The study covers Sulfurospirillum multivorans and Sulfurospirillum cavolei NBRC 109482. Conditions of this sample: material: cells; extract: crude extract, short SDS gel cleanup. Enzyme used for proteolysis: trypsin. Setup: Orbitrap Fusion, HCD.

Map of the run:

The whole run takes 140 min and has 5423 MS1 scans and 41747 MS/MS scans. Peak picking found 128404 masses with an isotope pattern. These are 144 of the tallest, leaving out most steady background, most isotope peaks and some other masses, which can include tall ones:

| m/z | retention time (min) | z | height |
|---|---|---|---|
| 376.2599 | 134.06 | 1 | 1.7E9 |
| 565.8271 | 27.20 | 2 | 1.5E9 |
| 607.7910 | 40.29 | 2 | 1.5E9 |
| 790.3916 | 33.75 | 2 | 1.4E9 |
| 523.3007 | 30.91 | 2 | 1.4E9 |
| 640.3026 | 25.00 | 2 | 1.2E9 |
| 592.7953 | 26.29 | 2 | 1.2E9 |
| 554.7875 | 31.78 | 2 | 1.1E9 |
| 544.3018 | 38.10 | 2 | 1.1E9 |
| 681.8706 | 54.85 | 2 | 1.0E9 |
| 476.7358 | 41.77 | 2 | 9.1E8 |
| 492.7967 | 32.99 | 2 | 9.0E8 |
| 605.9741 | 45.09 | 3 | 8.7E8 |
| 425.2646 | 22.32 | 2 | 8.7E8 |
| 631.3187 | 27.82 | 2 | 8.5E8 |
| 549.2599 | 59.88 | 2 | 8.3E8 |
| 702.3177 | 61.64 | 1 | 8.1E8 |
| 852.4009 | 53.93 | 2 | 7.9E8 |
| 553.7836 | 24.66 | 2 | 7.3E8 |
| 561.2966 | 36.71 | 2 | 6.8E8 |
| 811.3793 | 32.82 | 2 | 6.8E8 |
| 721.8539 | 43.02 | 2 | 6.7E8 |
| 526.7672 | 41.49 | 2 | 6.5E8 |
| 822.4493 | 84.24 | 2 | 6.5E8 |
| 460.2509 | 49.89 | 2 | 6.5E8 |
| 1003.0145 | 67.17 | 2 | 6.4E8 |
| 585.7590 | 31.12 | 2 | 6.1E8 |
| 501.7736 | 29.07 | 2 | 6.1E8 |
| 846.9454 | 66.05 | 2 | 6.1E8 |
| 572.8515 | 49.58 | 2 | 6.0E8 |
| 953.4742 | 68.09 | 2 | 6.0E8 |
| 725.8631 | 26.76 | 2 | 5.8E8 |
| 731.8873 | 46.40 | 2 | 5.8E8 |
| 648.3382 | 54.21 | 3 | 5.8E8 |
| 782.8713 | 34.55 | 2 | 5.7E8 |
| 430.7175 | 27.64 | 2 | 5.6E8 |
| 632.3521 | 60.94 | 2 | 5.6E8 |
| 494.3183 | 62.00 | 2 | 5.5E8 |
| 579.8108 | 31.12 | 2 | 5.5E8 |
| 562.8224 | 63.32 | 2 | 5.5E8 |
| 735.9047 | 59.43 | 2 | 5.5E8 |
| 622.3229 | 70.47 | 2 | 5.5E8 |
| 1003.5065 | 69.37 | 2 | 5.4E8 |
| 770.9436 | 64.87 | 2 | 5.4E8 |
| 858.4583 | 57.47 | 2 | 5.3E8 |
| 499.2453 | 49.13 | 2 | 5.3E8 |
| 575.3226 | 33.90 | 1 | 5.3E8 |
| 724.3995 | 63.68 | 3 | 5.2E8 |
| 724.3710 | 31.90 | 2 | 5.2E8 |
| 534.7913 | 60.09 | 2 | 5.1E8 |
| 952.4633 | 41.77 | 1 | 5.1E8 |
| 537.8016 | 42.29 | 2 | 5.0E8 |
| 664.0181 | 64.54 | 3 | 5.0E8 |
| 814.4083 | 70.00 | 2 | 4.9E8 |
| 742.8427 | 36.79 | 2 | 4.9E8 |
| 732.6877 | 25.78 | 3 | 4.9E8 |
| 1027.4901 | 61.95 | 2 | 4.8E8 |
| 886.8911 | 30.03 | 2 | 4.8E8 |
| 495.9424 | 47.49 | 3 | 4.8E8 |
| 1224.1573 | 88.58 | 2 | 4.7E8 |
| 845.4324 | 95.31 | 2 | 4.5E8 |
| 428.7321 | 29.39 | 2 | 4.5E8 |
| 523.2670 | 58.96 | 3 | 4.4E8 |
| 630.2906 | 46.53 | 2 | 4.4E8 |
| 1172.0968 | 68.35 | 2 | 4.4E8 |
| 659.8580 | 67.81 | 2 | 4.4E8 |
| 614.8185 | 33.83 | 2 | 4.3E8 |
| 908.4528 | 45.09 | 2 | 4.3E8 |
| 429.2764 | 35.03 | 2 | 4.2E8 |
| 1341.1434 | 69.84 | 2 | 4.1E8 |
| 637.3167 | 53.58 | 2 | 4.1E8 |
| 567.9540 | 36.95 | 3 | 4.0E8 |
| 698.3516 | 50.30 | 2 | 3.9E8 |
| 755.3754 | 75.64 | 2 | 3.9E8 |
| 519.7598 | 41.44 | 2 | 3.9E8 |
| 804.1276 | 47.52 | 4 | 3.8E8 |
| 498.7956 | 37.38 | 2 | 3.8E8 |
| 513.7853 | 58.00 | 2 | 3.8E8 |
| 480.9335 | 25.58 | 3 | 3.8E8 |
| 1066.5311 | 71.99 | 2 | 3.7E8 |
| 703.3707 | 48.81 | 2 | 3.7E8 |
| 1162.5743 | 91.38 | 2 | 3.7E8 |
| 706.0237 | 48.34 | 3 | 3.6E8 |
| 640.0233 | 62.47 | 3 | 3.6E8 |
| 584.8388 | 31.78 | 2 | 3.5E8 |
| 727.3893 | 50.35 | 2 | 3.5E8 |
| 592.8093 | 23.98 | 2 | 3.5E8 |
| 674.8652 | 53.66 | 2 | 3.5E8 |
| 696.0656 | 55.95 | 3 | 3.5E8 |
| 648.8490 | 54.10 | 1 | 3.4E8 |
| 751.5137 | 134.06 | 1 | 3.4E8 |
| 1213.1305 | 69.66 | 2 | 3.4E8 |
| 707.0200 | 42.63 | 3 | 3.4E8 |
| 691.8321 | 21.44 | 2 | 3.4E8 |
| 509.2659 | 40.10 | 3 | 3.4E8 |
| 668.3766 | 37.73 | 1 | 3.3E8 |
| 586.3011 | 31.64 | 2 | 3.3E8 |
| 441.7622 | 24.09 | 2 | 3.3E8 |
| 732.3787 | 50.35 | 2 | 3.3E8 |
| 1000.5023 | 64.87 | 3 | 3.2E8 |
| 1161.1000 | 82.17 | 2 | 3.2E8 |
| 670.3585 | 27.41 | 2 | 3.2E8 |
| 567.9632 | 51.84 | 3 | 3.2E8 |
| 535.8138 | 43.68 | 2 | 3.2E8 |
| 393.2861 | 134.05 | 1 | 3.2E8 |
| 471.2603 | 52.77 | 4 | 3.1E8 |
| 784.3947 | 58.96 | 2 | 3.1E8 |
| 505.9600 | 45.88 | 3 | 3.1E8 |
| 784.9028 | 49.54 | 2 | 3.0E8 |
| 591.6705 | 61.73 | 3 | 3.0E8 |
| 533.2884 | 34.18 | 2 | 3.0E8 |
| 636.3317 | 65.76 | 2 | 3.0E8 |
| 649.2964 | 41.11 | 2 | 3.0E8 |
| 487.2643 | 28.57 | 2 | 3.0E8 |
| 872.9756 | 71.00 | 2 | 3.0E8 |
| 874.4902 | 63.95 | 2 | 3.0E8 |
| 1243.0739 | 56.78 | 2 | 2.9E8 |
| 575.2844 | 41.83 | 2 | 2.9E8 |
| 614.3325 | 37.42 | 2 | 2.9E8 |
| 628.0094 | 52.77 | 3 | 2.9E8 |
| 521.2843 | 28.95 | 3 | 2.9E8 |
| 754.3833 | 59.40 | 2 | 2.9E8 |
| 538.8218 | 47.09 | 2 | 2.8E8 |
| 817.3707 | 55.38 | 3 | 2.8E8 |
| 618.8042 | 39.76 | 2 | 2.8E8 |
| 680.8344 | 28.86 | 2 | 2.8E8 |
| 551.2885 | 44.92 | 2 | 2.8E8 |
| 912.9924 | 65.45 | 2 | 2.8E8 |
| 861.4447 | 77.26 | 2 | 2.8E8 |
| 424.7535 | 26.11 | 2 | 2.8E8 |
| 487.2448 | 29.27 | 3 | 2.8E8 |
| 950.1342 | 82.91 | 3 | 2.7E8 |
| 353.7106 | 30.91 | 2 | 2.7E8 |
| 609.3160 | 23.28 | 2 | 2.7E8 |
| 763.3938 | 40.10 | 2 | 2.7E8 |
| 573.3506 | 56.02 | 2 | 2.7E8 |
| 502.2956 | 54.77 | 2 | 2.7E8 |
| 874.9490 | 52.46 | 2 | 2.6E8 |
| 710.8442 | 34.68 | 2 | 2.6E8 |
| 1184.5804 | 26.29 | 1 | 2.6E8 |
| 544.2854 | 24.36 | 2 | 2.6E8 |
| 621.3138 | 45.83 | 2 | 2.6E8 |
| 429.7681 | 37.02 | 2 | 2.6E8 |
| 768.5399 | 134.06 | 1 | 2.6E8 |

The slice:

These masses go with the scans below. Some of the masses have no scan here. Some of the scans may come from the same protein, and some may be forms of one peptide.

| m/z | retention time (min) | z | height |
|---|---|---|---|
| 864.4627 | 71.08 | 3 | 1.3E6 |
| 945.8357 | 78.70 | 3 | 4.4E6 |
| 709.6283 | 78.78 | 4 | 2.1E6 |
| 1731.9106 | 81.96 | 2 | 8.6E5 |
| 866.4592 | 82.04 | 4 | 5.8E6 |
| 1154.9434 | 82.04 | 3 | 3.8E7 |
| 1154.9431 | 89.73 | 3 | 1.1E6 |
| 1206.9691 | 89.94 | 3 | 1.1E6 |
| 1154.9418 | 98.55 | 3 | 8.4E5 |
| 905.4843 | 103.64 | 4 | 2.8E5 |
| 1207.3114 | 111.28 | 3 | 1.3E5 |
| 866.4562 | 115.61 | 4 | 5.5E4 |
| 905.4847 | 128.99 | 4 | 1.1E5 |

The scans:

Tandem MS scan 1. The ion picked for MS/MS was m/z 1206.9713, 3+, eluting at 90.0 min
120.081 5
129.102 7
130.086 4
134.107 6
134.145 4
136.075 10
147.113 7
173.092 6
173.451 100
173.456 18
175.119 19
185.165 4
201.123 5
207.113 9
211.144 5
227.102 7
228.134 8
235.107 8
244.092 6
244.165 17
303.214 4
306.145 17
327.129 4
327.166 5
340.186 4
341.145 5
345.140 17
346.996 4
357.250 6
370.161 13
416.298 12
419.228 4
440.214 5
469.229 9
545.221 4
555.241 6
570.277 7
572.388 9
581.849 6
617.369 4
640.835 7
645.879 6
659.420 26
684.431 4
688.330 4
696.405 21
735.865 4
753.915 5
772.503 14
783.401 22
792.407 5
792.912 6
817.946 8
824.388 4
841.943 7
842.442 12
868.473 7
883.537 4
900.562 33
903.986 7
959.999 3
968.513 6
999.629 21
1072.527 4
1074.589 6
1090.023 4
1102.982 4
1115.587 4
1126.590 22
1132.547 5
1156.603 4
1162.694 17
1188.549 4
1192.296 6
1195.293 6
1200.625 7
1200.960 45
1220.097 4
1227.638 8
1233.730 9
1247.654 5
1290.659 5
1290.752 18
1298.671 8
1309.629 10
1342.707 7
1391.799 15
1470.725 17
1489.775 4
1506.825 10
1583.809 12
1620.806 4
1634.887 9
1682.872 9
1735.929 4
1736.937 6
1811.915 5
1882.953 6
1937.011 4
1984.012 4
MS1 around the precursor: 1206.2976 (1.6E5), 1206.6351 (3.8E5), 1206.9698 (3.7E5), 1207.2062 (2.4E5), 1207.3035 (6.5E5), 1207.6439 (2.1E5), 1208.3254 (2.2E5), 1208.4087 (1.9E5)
Sequence: LQEVTGRPFVTAGDLVEATQDTGAYVQISGVLKR, probability 0.99
Peaks accounted for: 175.119 y1, 303.214 y2, 416.298 y3, 572.388 y5, 659.420 y6, 772.503 y7, 900.562 y8, 999.629 y9, 1162.694 y10, 581.849 y10^2+, 1233.730 y11, 617.369 y11^2+, 1290.752 y12, 645.879 y12^2+, 1391.799 y13, 696.405 y13^2+, 1506.825 y14, 753.915 y14^2+, 1634.887 y15, 817.946 y15^2+, 1735.929 y16, 868.473 y16^2+, 903.986 y17^2+, 968.513 y18^2+, 1074.589 y20^2+, 1126.590 y32^3+, 883.537 y8-17, 959.999 y18-17^2+, 1200.960 precursor-18^3+, 173.092 internal TA, 201.123 internal VT, 207.113 internal AY-28, 228.134 internal VQ, 235.107 internal AY, 244.092 internal QD, 327.129 internal TQD-18, 345.140 internal TQD, 419.228 internal FVTA, 120.081 F immonium, 136.075 Y immonium, 1736.937 y16 iso1

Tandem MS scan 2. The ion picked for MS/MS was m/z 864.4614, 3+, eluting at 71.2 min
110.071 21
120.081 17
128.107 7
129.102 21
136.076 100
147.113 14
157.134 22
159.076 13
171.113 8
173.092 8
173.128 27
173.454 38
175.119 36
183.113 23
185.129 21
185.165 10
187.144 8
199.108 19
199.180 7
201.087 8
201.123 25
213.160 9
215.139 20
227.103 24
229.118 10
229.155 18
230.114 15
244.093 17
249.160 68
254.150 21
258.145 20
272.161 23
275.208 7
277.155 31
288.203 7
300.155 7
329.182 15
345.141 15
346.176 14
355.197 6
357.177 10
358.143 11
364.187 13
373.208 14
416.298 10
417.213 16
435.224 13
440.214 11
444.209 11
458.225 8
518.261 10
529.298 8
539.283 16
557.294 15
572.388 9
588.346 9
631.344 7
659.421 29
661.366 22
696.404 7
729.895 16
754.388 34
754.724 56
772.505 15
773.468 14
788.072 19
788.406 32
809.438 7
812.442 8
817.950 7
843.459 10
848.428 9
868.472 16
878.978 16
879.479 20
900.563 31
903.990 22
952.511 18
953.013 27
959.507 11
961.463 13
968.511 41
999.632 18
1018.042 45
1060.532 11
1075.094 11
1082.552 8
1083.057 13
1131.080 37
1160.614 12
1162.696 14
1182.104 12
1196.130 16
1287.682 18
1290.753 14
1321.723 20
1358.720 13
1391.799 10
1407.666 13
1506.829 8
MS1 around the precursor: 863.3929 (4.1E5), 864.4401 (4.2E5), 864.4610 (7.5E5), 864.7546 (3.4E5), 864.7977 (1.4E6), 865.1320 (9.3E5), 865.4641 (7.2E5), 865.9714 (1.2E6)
Relative to scan 1, the neutral mass is about 1027.53 Da lighter. Recurring here: that scan's y12, y13, y13^2+, y14, y15^2+, y16^2+, y17^2+ and y18^2+.
Sequence: VTAGDLVEATQDTGAYVQISGVLKR, probability 0.99
Peaks accounted for: 175.119 y1, 416.298 y3, 572.388 y5, 659.421 y6, 772.505 y7, 900.563 y8, 999.632 y9, 1162.696 y10, 1290.753 y12, 1391.799 y13, 696.404 y13^2+, 1506.829 y14, 817.950 y15^2+, 868.472 y16^2+, 903.990 y17^2+, 968.511 y18^2+, 1018.042 y19^2+, 1160.614 y22^2+, 1196.130 y23^2+, 201.123 b2, 272.161 b3, 329.182 b4, 444.209 b5, 557.294 b6, 809.438 y15-17^2+, 959.507 y18-18^2+, 183.113 b2-18, 254.150 b3-18, 539.283 b6-18, 173.128 a2, 529.298 a6, 230.114 internal TAG, 244.093 internal AGD, 258.145 internal ISG, 300.155 internal VEA, 345.141 internal TQD, 357.177 internal AGDL, 136.076 Y immonium

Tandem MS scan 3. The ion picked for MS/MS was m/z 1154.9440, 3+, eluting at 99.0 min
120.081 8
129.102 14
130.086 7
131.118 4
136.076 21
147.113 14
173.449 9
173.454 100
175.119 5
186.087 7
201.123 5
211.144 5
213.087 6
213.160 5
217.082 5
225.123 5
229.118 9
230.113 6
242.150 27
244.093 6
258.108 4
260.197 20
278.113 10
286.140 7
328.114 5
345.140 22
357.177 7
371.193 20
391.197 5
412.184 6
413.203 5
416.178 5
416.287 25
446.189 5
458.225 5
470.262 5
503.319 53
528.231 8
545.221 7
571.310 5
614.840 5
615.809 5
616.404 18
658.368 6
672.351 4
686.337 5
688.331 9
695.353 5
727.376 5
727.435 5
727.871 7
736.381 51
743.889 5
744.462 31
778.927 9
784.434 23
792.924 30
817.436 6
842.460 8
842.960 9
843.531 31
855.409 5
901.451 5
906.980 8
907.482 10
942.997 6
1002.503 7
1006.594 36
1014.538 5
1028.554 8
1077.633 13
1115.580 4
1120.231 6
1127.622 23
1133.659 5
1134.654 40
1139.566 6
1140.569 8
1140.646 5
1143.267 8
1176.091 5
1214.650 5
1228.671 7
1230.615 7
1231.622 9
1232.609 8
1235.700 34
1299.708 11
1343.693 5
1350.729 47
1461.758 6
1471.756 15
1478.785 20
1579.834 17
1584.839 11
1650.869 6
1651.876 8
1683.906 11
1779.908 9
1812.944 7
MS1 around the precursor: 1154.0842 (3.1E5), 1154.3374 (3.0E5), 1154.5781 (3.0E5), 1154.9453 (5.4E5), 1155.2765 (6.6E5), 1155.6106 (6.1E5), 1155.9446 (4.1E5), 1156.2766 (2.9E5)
Against scan 1, the neutral mass is about 156.08 Da lighter. Shifted by that mass: that scan's y9 to 843.531 (y8 here), y10 to 1006.594 (y9 here), y11 to 1077.633 (y10 here), y12 to 1134.654 (y11 here), y13 to 1235.700 (y12 here).
Sequence: LQEVTGRPFVTAGDLVEATQDTGAYVQISGVLK, probability 0.99
Peaks accounted for: 147.113 y1, 260.197 y2, 416.287 y4, 503.319 y5, 616.404 y6, 744.462 y7, 843.531 y8, 1006.594 y9, 1077.633 y10, 1134.654 y11, 1235.700 y12, 1350.729 y13, 1478.785 y14, 1579.834 y15, 1650.869 y16, 1779.908 y17, 242.150 b2, 371.193 b3, 470.262 b4, 571.310 b5, 784.434 b7, 1028.554 b9, 1127.622 b10, 1228.671 b11, 614.840 b11^2+, 1299.708 b12, 1471.756 b14, 736.381 b14^2+, 1584.839 b15, 792.924 b15^2+, 1683.906 b16, 842.460 b16^2+, 1812.944 b17, 906.980 b17^2+, 129.102 y1-18, 130.086 y1-17, 727.435 y7-17, 1461.758 y14-17, 225.123 b2-17, 727.376 b14-18^2+, 727.871 b14-17^2+, 201.123 internal VT, 213.160 internal LV, 217.082 internal DT, 229.118 internal EV, 230.113 internal TQ, 244.093 internal QD, 258.108 internal QE, 286.140 internal GDL, 345.140 internal TQD, 357.177 internal QEV, 391.197 internal YVQ, 416.178 internal ATQD, 446.189 internal TQDT, 458.225 internal QEVT, 120.081 F immonium, 136.076 Y immonium, 842.960 b16^2+ iso1, 907.482 b17^2+ iso1, 1651.876 y16 iso1

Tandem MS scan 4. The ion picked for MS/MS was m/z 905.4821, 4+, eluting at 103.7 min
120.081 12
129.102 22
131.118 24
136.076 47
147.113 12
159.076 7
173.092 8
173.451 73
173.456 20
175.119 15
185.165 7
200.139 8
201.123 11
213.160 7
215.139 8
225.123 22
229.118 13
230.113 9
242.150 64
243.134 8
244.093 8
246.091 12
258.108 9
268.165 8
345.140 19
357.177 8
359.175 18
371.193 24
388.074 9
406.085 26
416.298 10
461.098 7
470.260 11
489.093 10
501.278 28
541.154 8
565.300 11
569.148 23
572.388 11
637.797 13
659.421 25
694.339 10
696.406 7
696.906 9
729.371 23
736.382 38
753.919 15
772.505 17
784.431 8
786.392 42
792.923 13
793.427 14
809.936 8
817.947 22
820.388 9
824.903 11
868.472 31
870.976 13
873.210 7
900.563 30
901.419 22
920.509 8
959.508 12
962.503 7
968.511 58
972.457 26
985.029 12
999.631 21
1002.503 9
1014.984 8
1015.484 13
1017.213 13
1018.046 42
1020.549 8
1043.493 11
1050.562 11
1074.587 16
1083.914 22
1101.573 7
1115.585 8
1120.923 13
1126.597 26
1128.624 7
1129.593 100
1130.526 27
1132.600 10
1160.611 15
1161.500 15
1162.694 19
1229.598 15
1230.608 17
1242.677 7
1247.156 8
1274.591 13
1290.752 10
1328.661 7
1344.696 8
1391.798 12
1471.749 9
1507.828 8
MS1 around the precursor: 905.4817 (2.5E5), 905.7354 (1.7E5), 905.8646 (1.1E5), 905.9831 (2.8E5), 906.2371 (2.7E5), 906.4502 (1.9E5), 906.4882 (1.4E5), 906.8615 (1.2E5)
The same neutral mass as scan 1, in a different charge state, but 14 min later. Shared peaks include that scan's y13, y13^2+, y14^2+, y15^2+, y16^2+, y18^2+, y20^2+ and y32^3+.
Sequence: LQEVTGRPFVTAGDLVEATQDTGAYVQISGVLKR, probability 0.95
Peaks accounted for: 175.119 y1, 416.298 y3, 572.388 y5, 659.421 y6, 772.505 y7, 900.563 y8, 999.631 y9, 1162.694 y10, 1290.752 y12, 1391.798 y13, 696.406 y13^2+, 753.919 y14^2+, 817.947 y15^2+, 868.472 y16^2+, 968.511 y18^2+, 1018.046 y19^2+, 1074.587 y20^2+, 1160.611 y22^2+, 1050.562 y30^3+, 1126.597 y32^3+, 242.150 b2, 371.193 b3, 470.260 b4, 784.431 b7, 1471.749 b14, 736.382 b14^2+, 792.923 b15^2+, 200.139 y3-17^2+, 959.508 y18-18^2+, 225.123 b2-17, 230.113 internal TAG, 244.093 internal AGD, 345.140 internal TQD, 357.177 internal QEV, 120.081 F immonium, 136.076 Y immonium, 696.906 y13^2+ iso1, 793.427 b15^2+ iso1

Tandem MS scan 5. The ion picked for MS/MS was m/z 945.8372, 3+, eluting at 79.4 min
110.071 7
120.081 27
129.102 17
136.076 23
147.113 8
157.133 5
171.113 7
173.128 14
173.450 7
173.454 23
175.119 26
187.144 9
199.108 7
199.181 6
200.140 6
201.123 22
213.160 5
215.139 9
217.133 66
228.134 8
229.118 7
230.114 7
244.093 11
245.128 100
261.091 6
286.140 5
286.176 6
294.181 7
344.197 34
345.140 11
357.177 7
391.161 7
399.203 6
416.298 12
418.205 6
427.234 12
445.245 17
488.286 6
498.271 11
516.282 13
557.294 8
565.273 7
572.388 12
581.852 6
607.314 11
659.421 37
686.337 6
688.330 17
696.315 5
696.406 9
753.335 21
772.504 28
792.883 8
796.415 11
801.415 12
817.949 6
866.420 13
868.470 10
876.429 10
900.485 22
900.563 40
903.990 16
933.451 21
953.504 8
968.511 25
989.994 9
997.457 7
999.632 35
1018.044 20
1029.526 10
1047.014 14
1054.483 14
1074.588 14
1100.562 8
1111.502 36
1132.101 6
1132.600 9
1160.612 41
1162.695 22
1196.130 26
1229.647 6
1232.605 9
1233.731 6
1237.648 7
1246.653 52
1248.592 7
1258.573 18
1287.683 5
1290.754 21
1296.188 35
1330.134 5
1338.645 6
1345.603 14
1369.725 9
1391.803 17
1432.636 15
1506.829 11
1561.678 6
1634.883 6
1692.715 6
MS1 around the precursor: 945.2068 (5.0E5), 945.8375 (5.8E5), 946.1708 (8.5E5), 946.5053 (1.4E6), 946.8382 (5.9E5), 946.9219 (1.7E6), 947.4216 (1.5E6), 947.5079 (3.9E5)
Relative to scan 2, this peptide measures about 244.13 Da heavier. The peaks in common include scan 2's y14, y15^2+, y16^2+, y17^2+, y18^2+, y19^2+, y22^2+ and y23^2+. Moved by the same mass: that scan's b2 to 445.245 (b4 here), b3 to 516.282 (b5 here), b5 to 688.330 (b7 here), b6 to 801.415 (b8 here).
Sequence: PFVTAGDLVEATQDTGAYVQISGVLKR, probability 0.99
Peaks accounted for: 175.119 y1, 416.298 y3, 572.388 y5, 659.421 y6, 772.504 y7, 900.563 y8, 999.632 y9, 1162.695 y10, 581.852 y10^2+, 1233.731 y11, 1290.754 y12, 1391.803 y13, 696.406 y13^2+, 1506.829 y14, 1634.883 y15, 817.949 y15^2+, 868.470 y16^2+, 903.990 y17^2+, 968.511 y18^2+, 1018.044 y19^2+, 1074.588 y20^2+, 1132.101 y21^2+, 1160.612 y22^2+, 1196.130 y23^2+, 1246.653 y24^2+, 1296.188 y25^2+, 1369.725 y26^2+, 245.128 b2, 344.197 b3, 445.245 b4, 516.282 b5, 688.330 b7, 801.415 b8, 900.485 b9, 1029.526 b10, 1100.562 b11, 200.140 y3-17^2+, 1237.648 y24-18^2+, 1287.683 y25-17^2+, 427.234 b4-18, 498.271 b5-18, 217.133 a2, 488.286 a5, 173.128 internal VT-28, 201.123 internal VT, 213.160 internal LV, 228.134 internal VQ, 229.118 internal DL, 230.114 internal TQ, 244.093 internal QD, 286.140 internal GDL, 345.140 internal TQD, 357.177 internal AGDL, 120.081 F immonium, 136.076 Y immonium, 1132.600 y21^2+ iso1

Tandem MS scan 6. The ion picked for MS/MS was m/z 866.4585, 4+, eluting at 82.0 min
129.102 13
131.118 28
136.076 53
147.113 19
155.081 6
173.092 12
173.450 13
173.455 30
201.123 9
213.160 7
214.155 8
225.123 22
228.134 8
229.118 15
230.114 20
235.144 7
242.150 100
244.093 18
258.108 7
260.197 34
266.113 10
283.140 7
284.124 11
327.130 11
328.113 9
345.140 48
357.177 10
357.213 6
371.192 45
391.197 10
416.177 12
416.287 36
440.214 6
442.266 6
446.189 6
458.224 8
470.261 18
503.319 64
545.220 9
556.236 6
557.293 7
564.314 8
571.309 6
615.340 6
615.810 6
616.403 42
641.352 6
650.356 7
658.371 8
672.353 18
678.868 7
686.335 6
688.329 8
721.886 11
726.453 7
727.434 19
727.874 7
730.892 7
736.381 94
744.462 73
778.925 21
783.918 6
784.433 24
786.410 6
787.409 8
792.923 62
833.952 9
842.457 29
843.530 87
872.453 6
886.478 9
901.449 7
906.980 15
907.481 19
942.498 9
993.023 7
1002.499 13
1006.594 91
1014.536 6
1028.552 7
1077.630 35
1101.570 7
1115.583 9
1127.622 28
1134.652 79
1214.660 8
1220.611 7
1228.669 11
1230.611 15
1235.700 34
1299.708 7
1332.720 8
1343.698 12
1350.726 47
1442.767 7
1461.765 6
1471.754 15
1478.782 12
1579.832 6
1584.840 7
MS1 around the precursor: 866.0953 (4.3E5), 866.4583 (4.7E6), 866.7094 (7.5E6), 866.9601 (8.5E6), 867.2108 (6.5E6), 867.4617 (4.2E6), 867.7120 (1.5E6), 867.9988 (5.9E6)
The same neutral mass as scan 3, at another charge, but 17 min earlier. Shared peaks include scan 3's y8, y9, y10, y11, y12, y13, y14 and y15.
Sequence: LQEVTGRPFVTAGDLVEATQDTGAYVQISGVLK, probability 0.99
Peaks accounted for: 147.113 y1, 260.197 y2, 416.287 y4, 503.319 y5, 616.403 y6, 744.462 y7, 843.530 y8, 1006.594 y9, 1077.630 y10, 1134.652 y11, 1235.700 y12, 1350.726 y13, 1478.782 y14, 1579.832 y15, 242.150 b2, 371.192 b3, 470.261 b4, 571.309 b5, 784.433 b7, 1028.552 b9, 1127.622 b10, 564.314 b10^2+, 1228.669 b11, 1299.708 b12, 650.356 b12^2+, 678.868 b13^2+, 1471.754 b14, 736.381 b14^2+, 1584.840 b15, 792.923 b15^2+, 842.457 b16^2+, 906.980 b17^2+, 942.498 b18^2+, 993.023 b19^2+, 129.102 y1-18, 726.453 y7-18, 727.434 y7-17, 1332.720 y13-18, 1461.765 y14-17, 730.892 y14-18^2+, 225.123 b2-17, 641.352 b12-18^2+, 727.874 b14-17^2+, 783.918 b15-18^2+, 1220.611 b24-17^2+, 214.155 a2, 442.266 a4, 155.081 internal TA-18, 173.092 internal TA, 201.123 internal VT, 213.160 internal LV, 228.134 internal VQ, 229.118 internal EV, 230.114 internal TQ, 244.093 internal QD, 258.108 internal QE, 327.130 internal TQD-18, 345.140 internal TQD, 357.177 internal QEV, 357.213 internal ISGV, 391.197 internal YVQ, 416.177 internal ATQD, 446.189 internal TQDT, 458.224 internal QEVT, 136.076 Y immonium, 907.481 b17^2+ iso1

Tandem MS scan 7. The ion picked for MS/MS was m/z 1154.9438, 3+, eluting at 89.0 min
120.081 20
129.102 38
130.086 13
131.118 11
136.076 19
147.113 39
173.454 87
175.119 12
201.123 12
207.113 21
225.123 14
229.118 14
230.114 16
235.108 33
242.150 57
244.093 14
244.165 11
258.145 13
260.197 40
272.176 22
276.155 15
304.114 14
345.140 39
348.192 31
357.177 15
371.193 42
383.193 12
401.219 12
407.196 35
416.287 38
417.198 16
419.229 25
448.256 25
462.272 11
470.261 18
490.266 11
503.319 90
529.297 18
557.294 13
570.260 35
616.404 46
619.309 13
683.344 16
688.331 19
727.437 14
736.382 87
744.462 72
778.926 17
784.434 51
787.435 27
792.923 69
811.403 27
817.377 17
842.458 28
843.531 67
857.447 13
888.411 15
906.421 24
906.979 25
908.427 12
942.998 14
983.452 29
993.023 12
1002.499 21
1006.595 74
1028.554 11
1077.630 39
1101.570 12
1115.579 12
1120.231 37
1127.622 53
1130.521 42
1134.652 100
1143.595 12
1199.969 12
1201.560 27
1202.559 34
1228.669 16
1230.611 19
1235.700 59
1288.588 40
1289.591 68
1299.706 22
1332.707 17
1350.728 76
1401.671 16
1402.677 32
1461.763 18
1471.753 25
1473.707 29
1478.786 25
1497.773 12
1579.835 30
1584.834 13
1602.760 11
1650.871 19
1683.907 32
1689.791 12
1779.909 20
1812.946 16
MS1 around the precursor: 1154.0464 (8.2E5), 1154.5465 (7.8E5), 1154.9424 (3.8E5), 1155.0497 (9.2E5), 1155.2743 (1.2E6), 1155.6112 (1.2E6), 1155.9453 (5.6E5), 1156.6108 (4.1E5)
The same precursor as scan 3, but 10 min earlier. The peaks in common include scan 3's y10, y11, y12, y13, y14, y15, y16 and y17.
Sequence: LQEVTGRPFVTAGDLVEATQDTGAYVQISGVLK, probability 0.99
Peaks accounted for: 147.113 y1, 260.197 y2, 416.287 y4, 503.319 y5, 616.404 y6, 744.462 y7, 843.531 y8, 1006.595 y9, 1077.630 y10, 1134.652 y11, 1235.700 y12, 1350.728 y13, 1478.786 y14, 1579.835 y15, 1650.871 y16, 1779.909 y17, 242.150 b2, 371.193 b3, 470.261 b4, 784.434 b7, 1028.554 b9, 1127.622 b10, 1228.669 b11, 1299.706 b12, 1471.753 b14, 736.382 b14^2+, 1584.834 b15, 792.923 b15^2+, 1683.907 b16, 842.458 b16^2+, 1812.946 b17, 906.979 b17^2+, 993.023 b19^2+, 129.102 y1-18, 130.086 y1-17, 727.437 y7-17, 1332.707 y13-18, 1461.763 y14-17, 225.123 b2-17, 201.123 internal VT, 229.118 internal EV, 230.114 internal TQ, 244.093 internal QD, 258.145 internal VTG, 345.140 internal TQD, 357.177 internal QEV, 120.081 F immonium, 136.076 Y immonium
Looks chimeric with: SFLAAESEALSAFGDGALYMEK (2+, m/z 1154.05): 235.108 b2, 276.155 y2, 348.192 b3, 407.196 y3, 419.229 b4, 490.266 b5, 570.260 y4, 619.309 b6, 683.344 y5, 811.403 y7, 906.421 b9, 983.452 y9, 1130.521 y10, 1201.560 y11, 1288.588 y12, 1401.671 y13

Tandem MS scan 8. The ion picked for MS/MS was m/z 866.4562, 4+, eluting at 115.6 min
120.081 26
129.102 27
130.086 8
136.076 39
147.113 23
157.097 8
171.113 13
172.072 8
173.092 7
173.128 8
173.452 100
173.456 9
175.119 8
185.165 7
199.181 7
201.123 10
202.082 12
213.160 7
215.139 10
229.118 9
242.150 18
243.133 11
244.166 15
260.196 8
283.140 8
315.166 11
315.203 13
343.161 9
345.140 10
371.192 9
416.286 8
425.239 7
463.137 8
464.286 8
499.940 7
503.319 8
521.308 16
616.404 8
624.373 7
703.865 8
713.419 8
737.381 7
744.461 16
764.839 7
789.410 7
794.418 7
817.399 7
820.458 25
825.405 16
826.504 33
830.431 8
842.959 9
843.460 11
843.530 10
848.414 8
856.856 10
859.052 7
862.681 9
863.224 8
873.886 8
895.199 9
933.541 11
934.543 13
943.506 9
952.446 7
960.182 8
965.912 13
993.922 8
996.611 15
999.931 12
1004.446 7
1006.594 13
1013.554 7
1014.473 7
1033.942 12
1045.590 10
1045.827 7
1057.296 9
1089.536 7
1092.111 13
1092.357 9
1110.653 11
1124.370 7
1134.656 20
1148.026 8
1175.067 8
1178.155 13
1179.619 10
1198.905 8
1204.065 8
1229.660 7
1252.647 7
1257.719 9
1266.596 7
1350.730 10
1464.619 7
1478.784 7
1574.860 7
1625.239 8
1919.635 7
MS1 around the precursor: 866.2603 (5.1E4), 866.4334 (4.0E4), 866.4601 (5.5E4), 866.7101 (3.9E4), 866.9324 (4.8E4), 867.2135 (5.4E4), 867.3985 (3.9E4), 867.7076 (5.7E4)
Same precursor as scan 6, but 34 min later. Shared peaks include scan 6's y5, y6, y7, y8, y9, y11, y13 and y14.
Sequence: LQEVTGRPFVTAGDLVEATQDTGAYVQISGVLK, probability 0.90
Peaks accounted for: 147.113 y1, 260.196 y2, 416.286 y4, 503.319 y5, 616.404 y6, 744.461 y7, 843.530 y8, 1006.594 y9, 1134.656 y11, 1350.730 y13, 1478.784 y14, 242.150 b2, 371.192 b3, 129.102 y1-18, 130.086 y1-17, 826.504 y8-17, 345.140 internal TQD, 120.081 F immonium, 136.076 Y immonium

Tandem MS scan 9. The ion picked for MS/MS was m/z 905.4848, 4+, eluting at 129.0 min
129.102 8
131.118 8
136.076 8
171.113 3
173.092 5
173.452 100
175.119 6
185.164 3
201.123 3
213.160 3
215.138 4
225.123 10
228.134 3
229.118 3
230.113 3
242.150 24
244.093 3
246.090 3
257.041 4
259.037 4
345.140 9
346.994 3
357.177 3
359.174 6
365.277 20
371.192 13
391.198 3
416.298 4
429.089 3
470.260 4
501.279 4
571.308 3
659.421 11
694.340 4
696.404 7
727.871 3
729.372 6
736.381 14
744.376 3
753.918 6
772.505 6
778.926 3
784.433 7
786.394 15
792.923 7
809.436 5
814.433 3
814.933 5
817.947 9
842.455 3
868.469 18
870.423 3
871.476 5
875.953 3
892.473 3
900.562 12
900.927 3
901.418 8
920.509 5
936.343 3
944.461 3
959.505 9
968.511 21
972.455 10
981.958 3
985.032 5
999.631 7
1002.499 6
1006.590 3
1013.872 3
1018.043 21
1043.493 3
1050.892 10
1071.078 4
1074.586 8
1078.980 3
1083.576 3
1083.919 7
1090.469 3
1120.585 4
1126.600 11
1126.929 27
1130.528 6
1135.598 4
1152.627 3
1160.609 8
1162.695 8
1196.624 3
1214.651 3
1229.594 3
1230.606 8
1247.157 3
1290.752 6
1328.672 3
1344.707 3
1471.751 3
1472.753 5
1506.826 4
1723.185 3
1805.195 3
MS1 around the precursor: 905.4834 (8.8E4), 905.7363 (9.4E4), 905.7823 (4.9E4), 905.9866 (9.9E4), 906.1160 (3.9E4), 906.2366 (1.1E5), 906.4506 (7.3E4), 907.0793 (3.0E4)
The same precursor as scan 4, but 25 min later. Recurring here: that scan's y14^2+, y15^2+, y16^2+, y18^2+, y19^2+, y20^2+, y22^2+ and y32^3+.
Sequence: LQEVTGRPFVTAGDLVEATQDTGAYVQISGVLKR, probability 0.99
Peaks accounted for: 175.119 y1, 416.298 y3, 659.421 y6, 772.505 y7, 900.562 y8, 999.631 y9, 1162.695 y10, 1290.752 y12, 696.404 y13^2+, 1506.826 y14, 753.918 y14^2+, 817.947 y15^2+, 868.469 y16^2+, 968.511 y18^2+, 1018.043 y19^2+, 1074.586 y20^2+, 1160.609 y22^2+, 1083.576 y31^3+, 1126.600 y32^3+, 242.150 b2, 371.192 b3, 470.260 b4, 571.308 b5, 784.433 b7, 1471.751 b14, 736.381 b14^2+, 792.923 b15^2+, 842.455 b16^2+, 809.436 y15-17^2+, 959.505 y18-18^2+, 225.123 b2-17, 727.871 b14-17^2+, 173.092 internal TA, 185.164 internal LV-28, 201.123 internal VT, 213.160 internal LV, 228.134 internal VQ, 229.118 internal EV, 230.113 internal TQ, 244.093 internal QD, 345.140 internal TQD, 357.177 internal QEV, 391.198 internal YVQ, 136.076 Y immonium, 1083.919 y31^3+ iso1, 1126.929 y32^3+ iso1, 1472.753 b14 iso1

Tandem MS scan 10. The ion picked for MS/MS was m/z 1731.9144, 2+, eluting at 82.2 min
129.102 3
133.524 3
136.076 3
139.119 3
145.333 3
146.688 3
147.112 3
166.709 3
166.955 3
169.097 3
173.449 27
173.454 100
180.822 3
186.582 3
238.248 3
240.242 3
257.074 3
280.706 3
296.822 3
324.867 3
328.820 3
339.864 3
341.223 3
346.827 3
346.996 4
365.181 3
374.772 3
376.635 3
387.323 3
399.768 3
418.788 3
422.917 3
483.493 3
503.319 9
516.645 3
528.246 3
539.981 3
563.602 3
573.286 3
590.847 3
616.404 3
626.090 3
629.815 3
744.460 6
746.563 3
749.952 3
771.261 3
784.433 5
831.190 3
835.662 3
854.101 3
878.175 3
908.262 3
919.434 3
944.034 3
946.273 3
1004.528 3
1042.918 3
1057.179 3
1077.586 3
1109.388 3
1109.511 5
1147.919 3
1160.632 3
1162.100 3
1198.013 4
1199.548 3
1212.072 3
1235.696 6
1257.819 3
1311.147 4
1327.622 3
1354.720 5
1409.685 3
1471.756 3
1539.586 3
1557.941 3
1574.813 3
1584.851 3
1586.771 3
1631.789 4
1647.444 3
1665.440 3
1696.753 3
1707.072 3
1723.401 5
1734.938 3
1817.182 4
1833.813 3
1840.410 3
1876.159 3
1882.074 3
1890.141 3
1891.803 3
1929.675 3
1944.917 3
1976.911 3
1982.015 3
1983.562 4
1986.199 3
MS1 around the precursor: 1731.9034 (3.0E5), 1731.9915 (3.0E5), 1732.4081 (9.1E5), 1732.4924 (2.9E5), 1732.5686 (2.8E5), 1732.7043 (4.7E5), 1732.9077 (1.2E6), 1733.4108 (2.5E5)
The same neutral mass as scan 3, at another charge, but 17 min earlier. The peaks in common include scan 3's b7, b14, b15, y1, y5, y6, y7 and y12.
Sequence: LQEVTGRPFVTAGDLVEATQDTGAYVQISGVLK, probability 0.90
Peaks accounted for: 147.112 y1, 503.319 y5, 616.404 y6, 744.460 y7, 1235.696 y12, 784.433 b7, 1471.756 b14, 1584.851 b15, 129.102 y1-18, 1723.401 precursor-17^2+, 136.076 Y immonium

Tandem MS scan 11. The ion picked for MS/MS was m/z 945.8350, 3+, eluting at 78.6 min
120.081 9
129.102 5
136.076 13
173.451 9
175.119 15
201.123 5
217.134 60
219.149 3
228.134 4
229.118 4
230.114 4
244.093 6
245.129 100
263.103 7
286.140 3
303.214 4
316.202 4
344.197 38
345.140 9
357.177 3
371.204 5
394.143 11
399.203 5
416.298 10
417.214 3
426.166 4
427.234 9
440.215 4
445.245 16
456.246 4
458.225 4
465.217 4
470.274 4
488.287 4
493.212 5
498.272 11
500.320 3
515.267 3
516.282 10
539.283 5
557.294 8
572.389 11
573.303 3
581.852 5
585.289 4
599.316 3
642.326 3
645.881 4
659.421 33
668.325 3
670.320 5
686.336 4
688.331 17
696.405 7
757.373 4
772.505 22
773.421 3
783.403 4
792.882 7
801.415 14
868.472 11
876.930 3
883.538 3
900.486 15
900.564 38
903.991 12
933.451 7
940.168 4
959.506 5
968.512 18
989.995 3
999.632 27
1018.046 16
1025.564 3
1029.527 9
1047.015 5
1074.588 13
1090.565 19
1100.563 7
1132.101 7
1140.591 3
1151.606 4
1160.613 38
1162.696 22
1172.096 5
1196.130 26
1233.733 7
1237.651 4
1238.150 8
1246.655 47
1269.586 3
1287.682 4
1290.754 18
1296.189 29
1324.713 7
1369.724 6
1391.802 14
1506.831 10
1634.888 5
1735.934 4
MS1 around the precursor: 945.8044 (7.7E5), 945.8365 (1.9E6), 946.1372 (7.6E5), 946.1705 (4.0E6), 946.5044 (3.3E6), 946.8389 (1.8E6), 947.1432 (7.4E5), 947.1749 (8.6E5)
The same precursor as scan 5. Recurring here: that scan's y19^2+, y20^2+, y21^2+, y22^2+, y23^2+, y24^2+, y25^2+ and y26^2+.
Sequence: PFVTAGDLVEATQDTGAYVQISGVLKR, probability 0.99
Peaks accounted for: 175.119 y1, 303.214 y2, 416.298 y3, 572.389 y5, 659.421 y6, 772.505 y7, 900.564 y8, 999.632 y9, 500.320 y9^2+, 1162.696 y10, 581.852 y10^2+, 1233.733 y11, 1290.754 y12, 645.881 y12^2+, 1391.802 y13, 696.405 y13^2+, 1506.831 y14, 1634.888 y15, 1735.934 y16, 868.472 y16^2+, 903.991 y17^2+, 968.512 y18^2+, 1018.046 y19^2+, 1074.588 y20^2+, 1132.101 y21^2+, 1160.613 y22^2+, 1196.130 y23^2+, 1246.655 y24^2+, 1296.189 y25^2+, 1369.724 y26^2+, 245.129 b2, 344.197 b3, 445.245 b4, 516.282 b5, 573.303 b6, 688.331 b7, 801.415 b8, 900.486 b9, 1029.527 b10, 1100.563 b11, 883.538 y8-17, 959.506 y18-18^2+, 1151.606 y22-18^2+, 1237.651 y24-18^2+, 1238.150 y24-17^2+, 1287.682 y25-17^2+, 427.234 b4-18, 498.272 b5-18, 670.320 b7-18, 783.403 b8-18, 217.134 a2, 316.202 a3, 488.287 a5, 773.421 a8, 940.168 precursor-17^3+, 201.123 internal VT, 228.134 internal VQ, 229.118 internal DL, 230.114 internal TQ, 244.093 internal QD, 286.140 internal GDL, 345.140 internal TQD, 357.177 internal AGDL, 120.081 F immonium, 136.076 Y immonium

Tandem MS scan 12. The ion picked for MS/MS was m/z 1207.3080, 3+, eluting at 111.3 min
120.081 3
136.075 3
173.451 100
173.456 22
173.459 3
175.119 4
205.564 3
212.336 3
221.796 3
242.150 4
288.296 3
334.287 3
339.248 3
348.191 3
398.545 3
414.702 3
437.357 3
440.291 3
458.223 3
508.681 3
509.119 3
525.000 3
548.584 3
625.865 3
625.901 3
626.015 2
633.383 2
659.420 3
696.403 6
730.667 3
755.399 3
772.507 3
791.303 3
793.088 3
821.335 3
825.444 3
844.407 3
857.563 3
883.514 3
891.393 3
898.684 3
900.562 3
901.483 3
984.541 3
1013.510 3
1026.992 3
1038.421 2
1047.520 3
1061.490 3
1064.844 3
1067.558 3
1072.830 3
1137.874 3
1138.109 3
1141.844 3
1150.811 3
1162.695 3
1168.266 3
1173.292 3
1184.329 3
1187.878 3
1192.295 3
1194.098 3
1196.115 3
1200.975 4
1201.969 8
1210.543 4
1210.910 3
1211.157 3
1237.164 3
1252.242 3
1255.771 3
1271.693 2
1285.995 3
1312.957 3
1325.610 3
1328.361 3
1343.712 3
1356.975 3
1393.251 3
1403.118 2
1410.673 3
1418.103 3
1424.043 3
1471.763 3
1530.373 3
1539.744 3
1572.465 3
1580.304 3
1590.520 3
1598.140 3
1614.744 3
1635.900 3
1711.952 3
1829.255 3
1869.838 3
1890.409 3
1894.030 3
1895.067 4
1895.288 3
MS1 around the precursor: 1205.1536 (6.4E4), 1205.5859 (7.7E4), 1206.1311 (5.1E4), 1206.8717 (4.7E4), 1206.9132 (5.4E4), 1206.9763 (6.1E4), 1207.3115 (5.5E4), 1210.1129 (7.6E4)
Sequence: LQEVTGRPFVTAGDLVEATQDTGAYVQISGVLKR with an M+1 precursor, probability 0.80; alternatively LQEVTGRPFVTAGDLVEATQ[Deamidated]DTGAYVQISGVLKR, probability 0.10
Peaks accounted for, assuming the first: 175.119 y1, 659.420 y6, 772.507 y7, 900.562 y8, 1162.695 y10, 696.403 y13^2+, 242.150 b2, 1471.763 b14, 1200.975 precursor-18^3+, 120.081 F immonium, 136.075 Y immonium

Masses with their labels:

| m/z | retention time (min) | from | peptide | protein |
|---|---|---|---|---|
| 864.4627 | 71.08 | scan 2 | VTAGDLVEATQDTGAYVQISGVLKR | aspA2 |
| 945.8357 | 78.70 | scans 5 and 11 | PFVTAGDLVEATQDTGAYVQISGVLKR | aspA2 |
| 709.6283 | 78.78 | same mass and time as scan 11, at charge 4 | PFVTAGDLVEATQDTGAYVQISGVLKR | aspA2 |
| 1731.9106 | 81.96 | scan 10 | LQEVTGRPFVTAGDLVEATQDTGAYVQISGVLK | aspA2 |
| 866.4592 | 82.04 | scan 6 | LQEVTGRPFVTAGDLVEATQDTGAYVQISGVLK | aspA2 |
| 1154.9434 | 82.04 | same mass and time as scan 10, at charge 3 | LQEVTGRPFVTAGDLVEATQDTGAYVQISGVLK | aspA2 |
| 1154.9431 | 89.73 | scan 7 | LQEVTGRPFVTAGDLVEATQDTGAYVQISGVLK | aspA2 |
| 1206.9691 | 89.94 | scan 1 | LQEVTGRPFVTAGDLVEATQDTGAYVQISGVLKR | aspA2 |
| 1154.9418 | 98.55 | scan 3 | LQEVTGRPFVTAGDLVEATQDTGAYVQISGVLK | aspA2 |
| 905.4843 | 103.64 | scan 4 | LQEVTGRPFVTAGDLVEATQDTGAYVQISGVLKR | aspA2 |
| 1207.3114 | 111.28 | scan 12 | LQEVTGRPFVTAGDLVEATQDTGAYVQISGVLKR with an M+1 precursor (uncertain) | aspA2 |
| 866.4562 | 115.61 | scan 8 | LQEVTGRPFVTAGDLVEATQDTGAYVQISGVLK | aspA2 |
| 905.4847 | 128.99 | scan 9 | LQEVTGRPFVTAGDLVEATQDTGAYVQISGVLKR | aspA2 |

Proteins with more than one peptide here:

- Scans 1, 2, 3, 4, 5, 6, 7, 8, 9, 10, 11 and 12: 4 peptides of Aspartate ammonia-lyase (aspA2, A0AA86E0R0). These scans cover residues 250-283 of its 468 residues.